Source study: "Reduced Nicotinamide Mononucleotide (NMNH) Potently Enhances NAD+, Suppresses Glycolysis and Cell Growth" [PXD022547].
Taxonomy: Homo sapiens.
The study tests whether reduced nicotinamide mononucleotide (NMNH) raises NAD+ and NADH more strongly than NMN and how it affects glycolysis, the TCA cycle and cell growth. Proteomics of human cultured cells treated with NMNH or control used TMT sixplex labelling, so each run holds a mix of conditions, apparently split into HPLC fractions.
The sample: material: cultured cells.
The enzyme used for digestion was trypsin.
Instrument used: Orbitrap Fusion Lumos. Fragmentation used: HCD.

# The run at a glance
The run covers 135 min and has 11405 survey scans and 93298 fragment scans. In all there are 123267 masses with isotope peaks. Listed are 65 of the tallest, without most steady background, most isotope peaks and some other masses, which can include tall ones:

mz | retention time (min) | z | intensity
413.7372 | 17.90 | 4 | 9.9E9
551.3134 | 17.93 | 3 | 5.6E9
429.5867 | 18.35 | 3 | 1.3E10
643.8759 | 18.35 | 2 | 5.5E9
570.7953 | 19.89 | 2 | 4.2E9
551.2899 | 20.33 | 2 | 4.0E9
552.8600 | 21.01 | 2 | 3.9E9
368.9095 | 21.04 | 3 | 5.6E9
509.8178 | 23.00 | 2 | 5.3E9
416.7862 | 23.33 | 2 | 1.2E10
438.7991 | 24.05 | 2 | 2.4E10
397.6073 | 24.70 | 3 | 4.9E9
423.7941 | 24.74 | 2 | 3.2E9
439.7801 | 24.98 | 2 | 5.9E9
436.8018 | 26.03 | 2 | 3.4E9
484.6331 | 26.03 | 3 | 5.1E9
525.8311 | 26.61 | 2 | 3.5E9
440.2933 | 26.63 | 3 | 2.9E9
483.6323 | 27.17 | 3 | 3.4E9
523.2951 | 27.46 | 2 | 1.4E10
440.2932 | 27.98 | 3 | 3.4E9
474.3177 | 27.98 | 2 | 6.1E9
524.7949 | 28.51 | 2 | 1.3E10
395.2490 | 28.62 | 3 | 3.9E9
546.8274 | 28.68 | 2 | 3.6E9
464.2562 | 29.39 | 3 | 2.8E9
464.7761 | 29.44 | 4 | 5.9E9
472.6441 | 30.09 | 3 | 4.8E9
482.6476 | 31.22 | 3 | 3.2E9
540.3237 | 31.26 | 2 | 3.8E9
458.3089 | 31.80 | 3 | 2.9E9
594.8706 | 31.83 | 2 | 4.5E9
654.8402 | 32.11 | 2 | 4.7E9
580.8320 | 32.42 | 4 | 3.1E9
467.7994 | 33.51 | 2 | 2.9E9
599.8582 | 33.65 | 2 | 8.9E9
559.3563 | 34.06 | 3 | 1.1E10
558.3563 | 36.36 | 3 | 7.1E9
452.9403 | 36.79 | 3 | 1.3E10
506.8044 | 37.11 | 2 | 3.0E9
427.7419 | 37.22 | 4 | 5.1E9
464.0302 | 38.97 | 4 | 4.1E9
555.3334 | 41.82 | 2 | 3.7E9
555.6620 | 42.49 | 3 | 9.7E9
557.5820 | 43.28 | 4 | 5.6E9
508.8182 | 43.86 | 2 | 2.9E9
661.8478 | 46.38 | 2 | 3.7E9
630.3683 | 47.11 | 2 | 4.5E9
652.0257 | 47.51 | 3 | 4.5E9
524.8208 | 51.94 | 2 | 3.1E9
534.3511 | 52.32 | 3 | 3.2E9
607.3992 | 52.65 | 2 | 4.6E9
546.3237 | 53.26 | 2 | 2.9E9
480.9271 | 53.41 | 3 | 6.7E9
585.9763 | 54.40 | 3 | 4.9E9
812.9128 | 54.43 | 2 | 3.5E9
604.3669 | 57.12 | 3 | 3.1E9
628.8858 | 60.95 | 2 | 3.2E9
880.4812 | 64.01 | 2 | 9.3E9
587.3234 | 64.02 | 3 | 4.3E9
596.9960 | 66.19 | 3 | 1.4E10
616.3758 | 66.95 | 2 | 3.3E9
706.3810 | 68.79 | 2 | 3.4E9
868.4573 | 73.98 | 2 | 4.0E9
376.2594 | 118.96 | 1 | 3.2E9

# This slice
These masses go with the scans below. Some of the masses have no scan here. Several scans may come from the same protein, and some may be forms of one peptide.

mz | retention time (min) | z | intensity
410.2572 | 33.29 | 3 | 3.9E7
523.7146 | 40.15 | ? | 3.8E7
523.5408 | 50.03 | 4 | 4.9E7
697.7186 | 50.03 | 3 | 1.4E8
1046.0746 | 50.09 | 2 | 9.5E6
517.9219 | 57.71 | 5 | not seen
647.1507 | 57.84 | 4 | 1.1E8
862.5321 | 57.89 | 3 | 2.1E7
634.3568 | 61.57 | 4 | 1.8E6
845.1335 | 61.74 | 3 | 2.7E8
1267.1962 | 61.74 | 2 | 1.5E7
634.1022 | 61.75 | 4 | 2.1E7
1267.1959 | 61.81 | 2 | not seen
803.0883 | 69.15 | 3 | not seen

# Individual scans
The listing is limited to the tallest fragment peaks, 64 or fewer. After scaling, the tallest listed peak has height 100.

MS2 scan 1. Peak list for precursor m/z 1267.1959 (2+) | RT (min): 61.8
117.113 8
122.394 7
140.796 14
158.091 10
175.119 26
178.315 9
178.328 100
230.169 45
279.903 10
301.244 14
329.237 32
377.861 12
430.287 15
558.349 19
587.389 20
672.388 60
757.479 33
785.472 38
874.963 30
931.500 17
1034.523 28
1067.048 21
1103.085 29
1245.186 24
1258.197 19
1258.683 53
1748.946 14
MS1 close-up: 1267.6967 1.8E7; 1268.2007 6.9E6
Assigned peaks: y1 +R = 175.119, y5 = 587.389, y9 = 1034.523, y13 = 1748.946, y13^2 = 874.963, y14^2 +L = 931.500, y17^2 +TQN = 1103.085, b1 +(+229.16)-V = 329.237, b2 +T = 430.287, b3 +Q = 558.349, b4 +N = 672.388, b5 +L = 785.472, b15^2 = 1067.048, y1-NH3 = 158.091, a1 = 301.244, a5 = 757.479, precursor-H2O^2 = 1258.197, precursor-NH3^2 = 1258.683, whole tag = 230.169
Call: (+229.16)-VTQNLPMK(+229.16)EGC(+57.02)TEVSLLR
How sure: firm, 99%
From: Heterogeneous nuclear ribonucleoprotein U-like protein 2 (HNRNPUL2, Q1KMD3)

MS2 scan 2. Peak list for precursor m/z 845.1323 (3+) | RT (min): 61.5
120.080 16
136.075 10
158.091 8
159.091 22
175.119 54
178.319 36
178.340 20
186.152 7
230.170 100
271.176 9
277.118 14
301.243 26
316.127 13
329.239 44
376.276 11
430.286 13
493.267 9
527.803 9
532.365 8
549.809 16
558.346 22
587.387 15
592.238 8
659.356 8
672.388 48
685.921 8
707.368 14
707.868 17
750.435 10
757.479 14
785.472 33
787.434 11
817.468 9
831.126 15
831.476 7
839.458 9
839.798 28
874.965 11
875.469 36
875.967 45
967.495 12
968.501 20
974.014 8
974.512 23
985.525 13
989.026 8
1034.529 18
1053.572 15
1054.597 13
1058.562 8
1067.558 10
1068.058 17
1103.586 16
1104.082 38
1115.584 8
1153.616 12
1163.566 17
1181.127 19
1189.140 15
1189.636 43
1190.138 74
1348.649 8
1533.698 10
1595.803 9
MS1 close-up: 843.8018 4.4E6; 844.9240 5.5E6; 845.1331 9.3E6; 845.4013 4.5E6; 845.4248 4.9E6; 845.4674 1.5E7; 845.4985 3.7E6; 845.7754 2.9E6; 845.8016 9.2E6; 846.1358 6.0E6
The same neutral mass as scan 1, in a different charge state and at about the same time. Shared peaks include scan 1's b2, b3, b4, b5, y1, y5, y9 and y13^2.
Assigned peaks: y1 +R = 175.119, y5 = 587.387, y9 = 1034.529, y10 +E = 1163.566, y13^2 +PMK(+229.16) = 874.965, y15^3 +NL = 659.356, b1 +(+229.16)-V = 329.239, b2 +T = 430.286, b3 +Q = 558.346, b4 +N = 672.388, b5 +L = 785.472, b8^2 +PMK(+229.16) = 685.921, b9^2 +E = 750.435, b13^2 = 974.014, y1-NH3 = 158.091, y2-NH3 = 271.176, a1 = 301.243, a5 = 757.479, precursor-NH3^3 = 839.458, whole tag = 230.170
Call: (+229.16)-VTQNLPMK(+229.16)EGC(+57.02)TEVSLLR
How sure: firm, 99%
From: Heterogeneous nuclear ribonucleoprotein U-like protein 2 (HNRNPUL2, Q1KMD3)

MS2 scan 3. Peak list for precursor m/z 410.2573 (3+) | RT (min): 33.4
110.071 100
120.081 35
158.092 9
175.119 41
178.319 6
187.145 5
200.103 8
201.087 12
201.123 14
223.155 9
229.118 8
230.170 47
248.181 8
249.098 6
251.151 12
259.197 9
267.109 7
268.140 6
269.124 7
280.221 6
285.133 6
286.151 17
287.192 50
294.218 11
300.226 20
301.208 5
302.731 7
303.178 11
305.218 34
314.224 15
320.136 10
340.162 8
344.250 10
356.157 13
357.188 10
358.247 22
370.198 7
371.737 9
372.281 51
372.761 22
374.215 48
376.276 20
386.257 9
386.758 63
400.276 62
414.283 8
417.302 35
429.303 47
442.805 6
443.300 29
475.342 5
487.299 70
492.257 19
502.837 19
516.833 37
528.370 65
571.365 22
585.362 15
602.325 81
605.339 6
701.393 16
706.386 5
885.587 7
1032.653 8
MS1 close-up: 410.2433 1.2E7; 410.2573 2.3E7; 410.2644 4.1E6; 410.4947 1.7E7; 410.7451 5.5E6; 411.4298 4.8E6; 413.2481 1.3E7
Assigned peaks: y1 +R = 175.119, y2 +Q = 303.178, y3 +A = 374.215, y4 +L = 487.299, y5 +D = 602.325, y6 +V = 701.393, b3 +GLK(+229.16) = 528.370, b4^2 +V = 314.224, b5^2 +D = 371.737, y1-NH3 = 158.092, y2-NH3 = 286.151, y3-NH3 = 357.188, b4-H2O^2 = 305.218, whole tag = 230.170
Call: GLK(+229.16)VDLAQR
How sure: firm, 99%
From: Heterogeneous nuclear ribonucleoprotein U-like protein 2 (HNRNPUL2, Q1KMD3)

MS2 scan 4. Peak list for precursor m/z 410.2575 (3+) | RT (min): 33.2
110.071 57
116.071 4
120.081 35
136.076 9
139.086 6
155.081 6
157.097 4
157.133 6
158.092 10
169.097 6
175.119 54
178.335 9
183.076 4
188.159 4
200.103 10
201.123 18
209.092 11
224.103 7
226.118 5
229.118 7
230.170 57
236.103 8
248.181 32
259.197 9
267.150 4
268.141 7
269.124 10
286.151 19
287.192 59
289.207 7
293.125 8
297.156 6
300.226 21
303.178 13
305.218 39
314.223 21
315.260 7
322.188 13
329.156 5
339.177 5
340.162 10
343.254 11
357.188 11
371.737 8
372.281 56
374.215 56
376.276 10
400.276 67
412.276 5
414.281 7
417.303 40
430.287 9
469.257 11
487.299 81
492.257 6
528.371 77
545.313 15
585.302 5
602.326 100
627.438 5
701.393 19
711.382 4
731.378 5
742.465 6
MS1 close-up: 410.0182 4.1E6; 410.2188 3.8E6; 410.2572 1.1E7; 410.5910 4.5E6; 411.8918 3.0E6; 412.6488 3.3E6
The same precursor as scan 3 and at about the same time. Shared peaks include that scan's b4^2, b5^2, y1, y2, y3, y4, y5 and y6.
Assigned peaks: y1 +R = 175.119, y2 +Q = 303.178, y3 +A = 374.215, y4 +L = 487.299, y5 +D = 602.326, y6 +V = 701.393, b3 +GLK(+229.16) = 528.371, b4 +V = 627.438, b4^2 = 314.223, b5 +D = 742.465, b5^2 = 371.737, y1-NH3 = 158.092, y2-NH3 = 286.151, y3-NH3 = 357.188, y5-NH3 = 585.302, b4-H2O^2 = 305.218, internal-AQ = 200.103, internal-DL-CO = 201.123, internal-DL = 229.118, whole tag = 230.170
Call: GLK(+229.16)VDLAQR
How sure: firm, 99%
From: Heterogeneous nuclear ribonucleoprotein U-like protein 2 (HNRNPUL2, Q1KMD3)

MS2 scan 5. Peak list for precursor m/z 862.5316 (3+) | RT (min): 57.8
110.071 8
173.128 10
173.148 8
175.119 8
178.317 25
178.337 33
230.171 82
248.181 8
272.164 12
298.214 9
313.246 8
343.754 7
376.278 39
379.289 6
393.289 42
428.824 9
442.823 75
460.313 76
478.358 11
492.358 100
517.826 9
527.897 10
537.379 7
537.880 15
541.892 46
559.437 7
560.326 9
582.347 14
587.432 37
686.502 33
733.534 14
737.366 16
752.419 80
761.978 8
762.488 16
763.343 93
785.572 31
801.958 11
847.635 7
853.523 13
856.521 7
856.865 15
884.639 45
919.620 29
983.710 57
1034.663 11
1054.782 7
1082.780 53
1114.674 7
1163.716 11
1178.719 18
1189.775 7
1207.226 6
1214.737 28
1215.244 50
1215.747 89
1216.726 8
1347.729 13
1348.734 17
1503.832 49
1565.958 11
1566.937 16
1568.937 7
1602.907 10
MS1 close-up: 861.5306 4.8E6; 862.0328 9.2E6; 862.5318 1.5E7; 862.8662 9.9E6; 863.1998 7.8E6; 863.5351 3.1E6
Assigned peaks: y1 +K(+229.16) = 376.278, y2 +K(+229.16) = 733.534, y3 +W = 919.620, y3^2 = 460.313, y4^2 +D = 517.826, y5^2 +E = 582.347, y8 +PNE = 1503.832, y8^2 = 752.419, y9 +V = 1602.907, y9^2 = 801.958, b1 +(+229.16)-K(+229.16) = 587.432, b2 +V = 686.502, b2^2 = 343.754, b3 +V = 785.572, b3^2 = 393.289, b4 +V = 884.639, b4^2 = 442.823, b5 +V = 983.710, b5^2 = 492.358, b6 +V = 1082.780, b6^2 = 541.892, a1 = 559.437, a6 = 1054.782, precursor-NH3^3 = 856.865, internal-VVV = 298.214, whole tag = 230.171
Call: (+229.16)-K(+229.16)VVVVVPNEEDWK(+229.16)K(+229.16)
How sure: firm, 99%
From: Heterogeneous nuclear ribonucleoprotein U-like protein 2 (HNRNPUL2, Q1KMD3)

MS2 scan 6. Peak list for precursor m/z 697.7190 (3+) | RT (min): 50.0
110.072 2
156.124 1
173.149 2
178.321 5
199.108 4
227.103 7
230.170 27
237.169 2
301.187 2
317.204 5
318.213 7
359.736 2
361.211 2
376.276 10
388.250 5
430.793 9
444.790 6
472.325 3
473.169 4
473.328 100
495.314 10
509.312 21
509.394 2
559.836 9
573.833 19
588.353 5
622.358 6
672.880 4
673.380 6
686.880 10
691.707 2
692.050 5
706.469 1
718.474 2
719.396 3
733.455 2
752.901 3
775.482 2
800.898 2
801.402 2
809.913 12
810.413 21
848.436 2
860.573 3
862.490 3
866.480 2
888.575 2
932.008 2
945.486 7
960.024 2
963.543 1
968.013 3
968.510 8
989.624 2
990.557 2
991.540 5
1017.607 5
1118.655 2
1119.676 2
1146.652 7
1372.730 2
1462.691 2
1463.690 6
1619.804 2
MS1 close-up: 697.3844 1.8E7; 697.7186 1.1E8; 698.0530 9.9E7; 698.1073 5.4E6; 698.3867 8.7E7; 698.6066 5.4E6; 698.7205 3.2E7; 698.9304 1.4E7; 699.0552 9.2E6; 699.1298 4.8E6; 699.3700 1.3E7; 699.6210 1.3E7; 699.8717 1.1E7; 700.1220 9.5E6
Assigned peaks: y1 +K(+229.16) = 376.276, y2 +P = 473.328, y2^2 = 237.169, y3 +D = 588.353, y4 +M = 719.396, y5 +E = 848.436, y6 +P = 945.486, b1 +(+229.16)-M = 361.211, b2 +K(+229.16) = 718.474, b2^2 = 359.736, b3 +G = 775.482, b3^2 = 388.250, b4 +L = 888.575, b4^2 = 444.790, b5 +E = 1017.607, b5^2 = 509.312, b6 +E = 1146.652, b6^2 = 573.833, b7^2 +P = 622.358, b8^2 +E = 686.880, b10^2 +MD = 809.913, b10-H2O^2 = 800.898, b10-NH3^2 = 801.402, a4 = 860.573, a5 = 989.624, precursor-H2O^3 = 691.707, precursor-NH3^3 = 692.050, internal-EP-CO = 199.108, internal-EP = 227.103, internal-PEMD = 473.169, whole tag = 230.170, b10^2+i = 810.413
Call: (+229.16)-MK(+229.16)GLEEPEMDPK(+229.16)
How sure: firm, 99%
From: Heterogeneous nuclear ribonucleoprotein U-like protein 2 (HNRNPUL2, Q1KMD3)

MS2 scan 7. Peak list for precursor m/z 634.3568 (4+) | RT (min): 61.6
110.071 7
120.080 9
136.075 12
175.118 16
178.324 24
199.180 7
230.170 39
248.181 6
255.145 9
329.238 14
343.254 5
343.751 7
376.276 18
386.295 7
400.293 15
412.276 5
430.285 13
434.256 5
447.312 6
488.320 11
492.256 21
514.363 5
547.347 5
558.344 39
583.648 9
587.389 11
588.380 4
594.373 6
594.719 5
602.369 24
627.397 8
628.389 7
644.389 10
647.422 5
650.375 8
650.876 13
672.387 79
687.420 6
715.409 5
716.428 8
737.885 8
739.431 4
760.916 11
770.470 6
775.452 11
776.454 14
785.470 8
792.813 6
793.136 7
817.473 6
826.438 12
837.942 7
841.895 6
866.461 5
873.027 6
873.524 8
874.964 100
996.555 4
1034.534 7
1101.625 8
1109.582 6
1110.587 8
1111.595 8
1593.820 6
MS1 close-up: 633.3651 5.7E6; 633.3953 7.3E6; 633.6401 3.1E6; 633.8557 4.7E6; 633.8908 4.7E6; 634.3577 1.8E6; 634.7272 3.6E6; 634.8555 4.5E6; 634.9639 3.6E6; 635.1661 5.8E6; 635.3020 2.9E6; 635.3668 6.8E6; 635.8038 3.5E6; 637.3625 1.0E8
Assigned peaks: y1 +R = 175.118, y4 +SLL = 488.320, y5 +V = 587.389, y6 +E = 716.428, y7 +T = 817.473, y9 +GC(+57.02) = 1034.534, y11^2 +K(+229.16)E = 760.916, y12^2 +M = 826.438, y13^2 +P = 874.964, y13^3 = 583.648, b1 +(+229.16)-V = 329.238, b2 +T = 430.285, b3 +Q = 558.344, b4 +N = 672.387, b5 +L = 785.470, y13-NH3^2 = 866.461, b2-H2O = 412.276, a4 = 644.389, whole tag = 230.170
Call: (+229.16)-VTQNLPMK(+229.16)EGC(+57.02)TEVSLLR isolated at M+1
How sure: good, 90%
From: Heterogeneous nuclear ribonucleoprotein U-like protein 2 (HNRNPUL2, Q1KMD3)

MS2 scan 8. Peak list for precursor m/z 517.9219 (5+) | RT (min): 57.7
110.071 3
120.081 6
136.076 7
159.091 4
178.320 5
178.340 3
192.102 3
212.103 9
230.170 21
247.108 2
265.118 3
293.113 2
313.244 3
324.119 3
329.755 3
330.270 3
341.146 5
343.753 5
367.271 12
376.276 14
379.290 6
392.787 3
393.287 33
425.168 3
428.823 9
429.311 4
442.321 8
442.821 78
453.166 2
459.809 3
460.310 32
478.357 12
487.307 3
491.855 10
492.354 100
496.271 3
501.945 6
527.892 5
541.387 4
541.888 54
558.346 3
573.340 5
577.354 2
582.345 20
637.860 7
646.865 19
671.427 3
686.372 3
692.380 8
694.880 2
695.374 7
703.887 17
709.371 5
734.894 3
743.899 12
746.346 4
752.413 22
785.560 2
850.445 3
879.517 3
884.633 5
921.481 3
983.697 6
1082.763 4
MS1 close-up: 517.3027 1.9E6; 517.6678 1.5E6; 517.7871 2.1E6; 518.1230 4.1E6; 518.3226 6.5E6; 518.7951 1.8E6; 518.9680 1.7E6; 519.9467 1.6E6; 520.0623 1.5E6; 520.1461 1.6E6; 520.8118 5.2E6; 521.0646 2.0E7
Same neutral mass as scan 5, at another charge and at about the same time. The peaks in common include that scan's b5, b5^2, b6, b6^2, y1, y3^2, y5^2 and y8^2.
Assigned peaks: y1 +K(+229.16) = 376.276, y2^2 +K(+229.16) = 367.271, y3^2 +W = 460.310, y5^2 +ED = 582.345, y6^2 +E = 646.865, y7^2 +N = 703.887, y8^2 +P = 752.413, y8^3 = 501.945, b2^2 +(+229.16)-K(+229.16)V = 343.753, b3 +V = 785.560, b3^2 = 393.287, b4 +V = 884.633, b4^2 = 442.821, b5 +V = 983.697, b5^2 = 492.354, b6 +V = 1082.763, b6^2 = 541.888, y5-H2O^2 = 573.340, y6-H2O^2 = 637.860, y7-H2O^2 = 694.880, y7-NH3^2 = 695.374, y8-NH3^2 = 743.899, internal-PN = 212.103, internal-PNE = 341.146, imm W = 159.091, whole tag = 230.170
Call: (+229.16)-K(+229.16)VVVVVPNEEDWK(+229.16)K(+229.16)
How sure: firm, 99%
From: Heterogeneous nuclear ribonucleoprotein U-like protein 2 (HNRNPUL2, Q1KMD3)

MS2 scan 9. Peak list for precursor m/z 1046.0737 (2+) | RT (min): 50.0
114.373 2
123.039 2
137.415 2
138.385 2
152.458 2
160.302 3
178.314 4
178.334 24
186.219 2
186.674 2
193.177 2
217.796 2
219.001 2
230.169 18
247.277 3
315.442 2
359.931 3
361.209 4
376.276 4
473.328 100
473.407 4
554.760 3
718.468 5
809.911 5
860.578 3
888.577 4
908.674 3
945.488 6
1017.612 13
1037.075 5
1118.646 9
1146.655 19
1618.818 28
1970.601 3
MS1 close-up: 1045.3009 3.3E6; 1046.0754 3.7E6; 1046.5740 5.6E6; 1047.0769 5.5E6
Same neutral mass as scan 6, in a different charge state and at about the same time. Shared peaks include that scan's b2, b4, b5, b6, b10^2, y1, y2 and y6.
Assigned peaks: y1 +K(+229.16) = 376.276, y2 +P = 473.328, y6 = 945.488, b1 +(+229.16)-M = 361.209, b2 +K(+229.16) = 718.468, b4 +GL = 888.577, b5 +E = 1017.612, b6 +E = 1146.655, b10 = 1618.818, b10^2 = 809.911, a4 = 860.578, precursor-H2O^2 = 1037.075, whole tag = 230.169
Call: (+229.16)-MK(+229.16)GLEEPEMDPK(+229.16)
How sure: firm, 99%
From: Heterogeneous nuclear ribonucleoprotein U-like protein 2 (HNRNPUL2, Q1KMD3)

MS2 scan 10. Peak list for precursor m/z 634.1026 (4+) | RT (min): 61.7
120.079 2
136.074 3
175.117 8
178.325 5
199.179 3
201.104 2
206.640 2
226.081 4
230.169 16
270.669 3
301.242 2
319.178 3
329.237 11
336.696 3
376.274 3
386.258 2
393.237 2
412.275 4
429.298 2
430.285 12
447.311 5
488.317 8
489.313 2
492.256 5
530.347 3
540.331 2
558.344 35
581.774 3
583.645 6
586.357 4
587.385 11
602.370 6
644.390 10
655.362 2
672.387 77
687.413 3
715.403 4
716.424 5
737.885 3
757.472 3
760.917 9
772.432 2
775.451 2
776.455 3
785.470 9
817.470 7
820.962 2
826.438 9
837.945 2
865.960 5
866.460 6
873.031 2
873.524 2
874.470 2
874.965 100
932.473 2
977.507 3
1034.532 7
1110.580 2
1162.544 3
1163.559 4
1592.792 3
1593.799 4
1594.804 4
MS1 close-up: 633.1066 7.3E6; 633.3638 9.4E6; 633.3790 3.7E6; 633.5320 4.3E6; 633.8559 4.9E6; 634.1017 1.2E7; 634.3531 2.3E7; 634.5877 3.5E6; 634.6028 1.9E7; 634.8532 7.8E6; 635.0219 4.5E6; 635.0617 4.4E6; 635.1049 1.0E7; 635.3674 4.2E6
Same neutral mass as scan 1, in a different charge state and at about the same time. The peaks in common include scan 1's b2, b3, b4, b5, y1, y5, y9 and y13^2.
Assigned peaks: y1 +R = 175.117, y4 +SLL = 488.317, y5 +V = 587.385, y6 +E = 716.424, y7 +T = 817.470, y8 +C(+57.02) = 977.507, y9 +G = 1034.532, y10 +E = 1163.559, y11^2 +K(+229.16) = 760.917, y12^2 +M = 826.438, y13^2 +P = 874.965, y13^3 = 583.645, b1 +(+229.16)-V = 329.237, b2 +T = 430.285, b3 +Q = 558.344, b4 +N = 672.387, b5 +L = 785.470, y13-H2O^2 = 865.960, b2-H2O = 412.275, b3-H2O = 540.331, b4-NH3 = 655.362, a1 = 301.242, a3 = 530.347, a4 = 644.390, a5 = 757.472, internal-PMK(+229.16) = 586.357, internal-PMK(+229.16)E = 715.403, whole tag = 230.169, y13-H2O^2+i = 866.460
Call: (+229.16)-VTQNLPMK(+229.16)EGC(+57.02)TEVSLLR
How sure: firm, 99%
From: Heterogeneous nuclear ribonucleoprotein U-like protein 2 (HNRNPUL2, Q1KMD3)

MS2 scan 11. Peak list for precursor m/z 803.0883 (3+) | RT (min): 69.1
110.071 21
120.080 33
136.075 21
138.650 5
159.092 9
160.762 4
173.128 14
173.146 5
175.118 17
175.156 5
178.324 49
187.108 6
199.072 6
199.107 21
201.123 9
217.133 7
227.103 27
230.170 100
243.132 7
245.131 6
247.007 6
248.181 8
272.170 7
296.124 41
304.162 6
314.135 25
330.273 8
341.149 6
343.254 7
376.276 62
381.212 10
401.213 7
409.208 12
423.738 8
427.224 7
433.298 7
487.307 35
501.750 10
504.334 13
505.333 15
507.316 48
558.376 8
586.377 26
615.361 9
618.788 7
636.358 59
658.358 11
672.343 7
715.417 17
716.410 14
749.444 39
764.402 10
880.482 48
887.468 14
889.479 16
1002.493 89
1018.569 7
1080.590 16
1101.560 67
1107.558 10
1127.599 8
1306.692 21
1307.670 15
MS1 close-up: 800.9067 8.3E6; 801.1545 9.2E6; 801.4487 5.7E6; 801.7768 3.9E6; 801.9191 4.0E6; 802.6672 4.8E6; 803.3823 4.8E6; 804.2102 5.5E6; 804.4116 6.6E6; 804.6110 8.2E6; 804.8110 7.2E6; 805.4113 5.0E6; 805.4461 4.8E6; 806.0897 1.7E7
Assigned peaks: y1 +K(+229.16) = 376.276, y2 +M = 507.316, y3 +E = 636.358, y4 +L = 749.444, y5 +M = 880.482, y7 +SI = 1080.590, y9 +PE = 1306.692, b2 +K(+229.16)E = 487.307, b3 +V = 586.377, b4 +E = 715.417, b6 +GD = 887.468, b7 +D = 1002.493, b7^2 = 501.750, b8 +V = 1101.560, a1 = 330.273, a3 = 558.376, internal-SI-CO = 173.128, internal-PE-CO = 199.107, internal-SI = 201.123, internal-PE = 227.103, internal-LE = 243.132, internal-IM = 245.131, internal-PES-H2O = 296.124, internal-PES = 314.135, whole tag = 230.170
Call: K(+229.16)EVEGDDVPESIMLEMK(+229.16)
How sure: firm, 99%
From: Heterogeneous nuclear ribonucleoprotein U-like protein 2 (HNRNPUL2, Q1KMD3)

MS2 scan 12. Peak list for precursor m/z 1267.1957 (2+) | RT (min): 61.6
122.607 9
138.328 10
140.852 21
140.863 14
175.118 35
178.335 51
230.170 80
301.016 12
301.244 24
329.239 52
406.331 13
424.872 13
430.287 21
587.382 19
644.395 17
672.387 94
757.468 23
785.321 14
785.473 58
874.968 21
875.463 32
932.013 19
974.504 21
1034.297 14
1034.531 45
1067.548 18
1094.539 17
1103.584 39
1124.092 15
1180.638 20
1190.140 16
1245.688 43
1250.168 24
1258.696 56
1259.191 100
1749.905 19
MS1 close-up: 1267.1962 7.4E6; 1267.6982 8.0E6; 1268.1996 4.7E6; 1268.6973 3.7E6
Same precursor as scan 1 and at about the same time. The peaks in common include that scan's b1, b2, b4, b5, y1, y5, y9 and y13^2.
Assigned peaks: y1 +R = 175.118, y5 = 587.382, y9 = 1034.531, y13^2 = 874.968, b1 +(+229.16)-V = 329.239, b2 +T = 430.287, b4 +QN = 672.387, b5 +L = 785.473, a1 = 301.244, a4 = 644.395, precursor-NH3^2 = 1258.696, whole tag = 230.170, y13^2+i = 875.463, precursor-NH3^2+i = 1259.191
Call: (+229.16)-VTQNLPMK(+229.16)EGC(+57.02)TEVSLLR
How sure: good, 90%
From: Heterogeneous nuclear ribonucleoprotein U-like protein 2 (HNRNPUL2, Q1KMD3)

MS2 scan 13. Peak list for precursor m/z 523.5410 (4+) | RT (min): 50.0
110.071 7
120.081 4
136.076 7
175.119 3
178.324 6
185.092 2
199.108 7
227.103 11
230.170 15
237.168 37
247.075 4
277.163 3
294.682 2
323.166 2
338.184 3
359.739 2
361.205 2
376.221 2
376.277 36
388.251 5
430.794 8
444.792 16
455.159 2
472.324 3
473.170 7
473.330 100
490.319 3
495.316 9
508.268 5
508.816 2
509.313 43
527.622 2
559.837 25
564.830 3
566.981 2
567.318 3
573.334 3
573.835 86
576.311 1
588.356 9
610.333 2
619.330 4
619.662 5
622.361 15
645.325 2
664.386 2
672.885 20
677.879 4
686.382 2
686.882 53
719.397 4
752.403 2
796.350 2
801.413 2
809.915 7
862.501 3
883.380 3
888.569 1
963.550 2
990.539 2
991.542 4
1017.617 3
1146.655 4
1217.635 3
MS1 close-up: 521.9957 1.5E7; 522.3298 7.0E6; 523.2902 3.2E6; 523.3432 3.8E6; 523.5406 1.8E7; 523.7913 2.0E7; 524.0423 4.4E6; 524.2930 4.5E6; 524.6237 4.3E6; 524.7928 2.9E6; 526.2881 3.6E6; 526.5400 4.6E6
The same neutral mass as scan 6, in a different charge state and at about the same time. Shared peaks include scan 6's b7^2, b8^2, b10^2, y1, y2, y2^2, y3 and y4.
Assigned peaks: y1 +K(+229.16) = 376.277, y2 +P = 473.330, y2^2 = 237.168, y3 +D = 588.356, y3^2 = 294.682, y4 +M = 719.397, b2^2 +(+229.16)-MK(+229.16) = 359.739, b3^2 +G = 388.251, b4 +L = 888.569, b4^2 = 444.792, b5 +E = 1017.617, b5^2 = 509.313, b6 +E = 1146.655, b6^2 = 573.835, b7^2 +P = 622.361, b8^2 +E = 686.882, b9^2 +M = 752.403, b10^2 +D = 809.915, b6-H2O^2 = 564.830, b8-H2O^2 = 677.879, internal-EP-CO = 199.108, internal-EP = 227.103, internal-MD = 247.075, internal-PEMD = 473.170, whole tag = 230.170
Call: (+229.16)-MK(+229.16)GLEEPEMDPK(+229.16)
How sure: firm, 99%
From: Heterogeneous nuclear ribonucleoprotein U-like protein 2 (HNRNPUL2, Q1KMD3)

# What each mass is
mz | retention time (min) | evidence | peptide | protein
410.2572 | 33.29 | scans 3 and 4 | GLK(+229.16)VDLAQR | HNRNPUL2
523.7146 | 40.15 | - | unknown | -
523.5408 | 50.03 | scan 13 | (+229.16)-MK(+229.16)GLEEPEMDPK(+229.16) | HNRNPUL2
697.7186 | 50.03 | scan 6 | (+229.16)-MK(+229.16)GLEEPEMDPK(+229.16) | HNRNPUL2
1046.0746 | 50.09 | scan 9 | (+229.16)-MK(+229.16)GLEEPEMDPK(+229.16) | HNRNPUL2
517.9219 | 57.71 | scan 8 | (+229.16)-K(+229.16)VVVVVPNEEDWK(+229.16)K(+229.16) | HNRNPUL2
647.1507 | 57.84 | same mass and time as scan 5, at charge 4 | (+229.16)-K(+229.16)VVVVVPNEEDWK(+229.16)K(+229.16) | HNRNPUL2
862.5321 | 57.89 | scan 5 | (+229.16)-K(+229.16)VVVVVPNEEDWK(+229.16)K(+229.16) | HNRNPUL2
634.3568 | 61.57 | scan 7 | (+229.16)-VTQNLPMK(+229.16)EGC(+57.02)TEVSLLR isolated at M+1 | HNRNPUL2
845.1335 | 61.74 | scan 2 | (+229.16)-VTQNLPMK(+229.16)EGC(+57.02)TEVSLLR | HNRNPUL2
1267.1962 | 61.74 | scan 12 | (+229.16)-VTQNLPMK(+229.16)EGC(+57.02)TEVSLLR | HNRNPUL2
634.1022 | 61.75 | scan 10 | (+229.16)-VTQNLPMK(+229.16)EGC(+57.02)TEVSLLR | HNRNPUL2
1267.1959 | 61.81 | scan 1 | (+229.16)-VTQNLPMK(+229.16)EGC(+57.02)TEVSLLR | HNRNPUL2
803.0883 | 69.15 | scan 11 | K(+229.16)EVEGDDVPESIMLEMK(+229.16) | HNRNPUL2

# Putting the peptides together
- Scans 1, 2, 3, 4, 5, 6, 7, 8, 9, 10, 11, 12 and 13: 5 peptides of Heterogeneous nuclear ribonucleoprotein U-like protein 2 (HNRNPUL2, Q1KMD3). These scans cover residues 24-32, 298-315, 495-506, 558-571 and 577-593 of its 747 residues.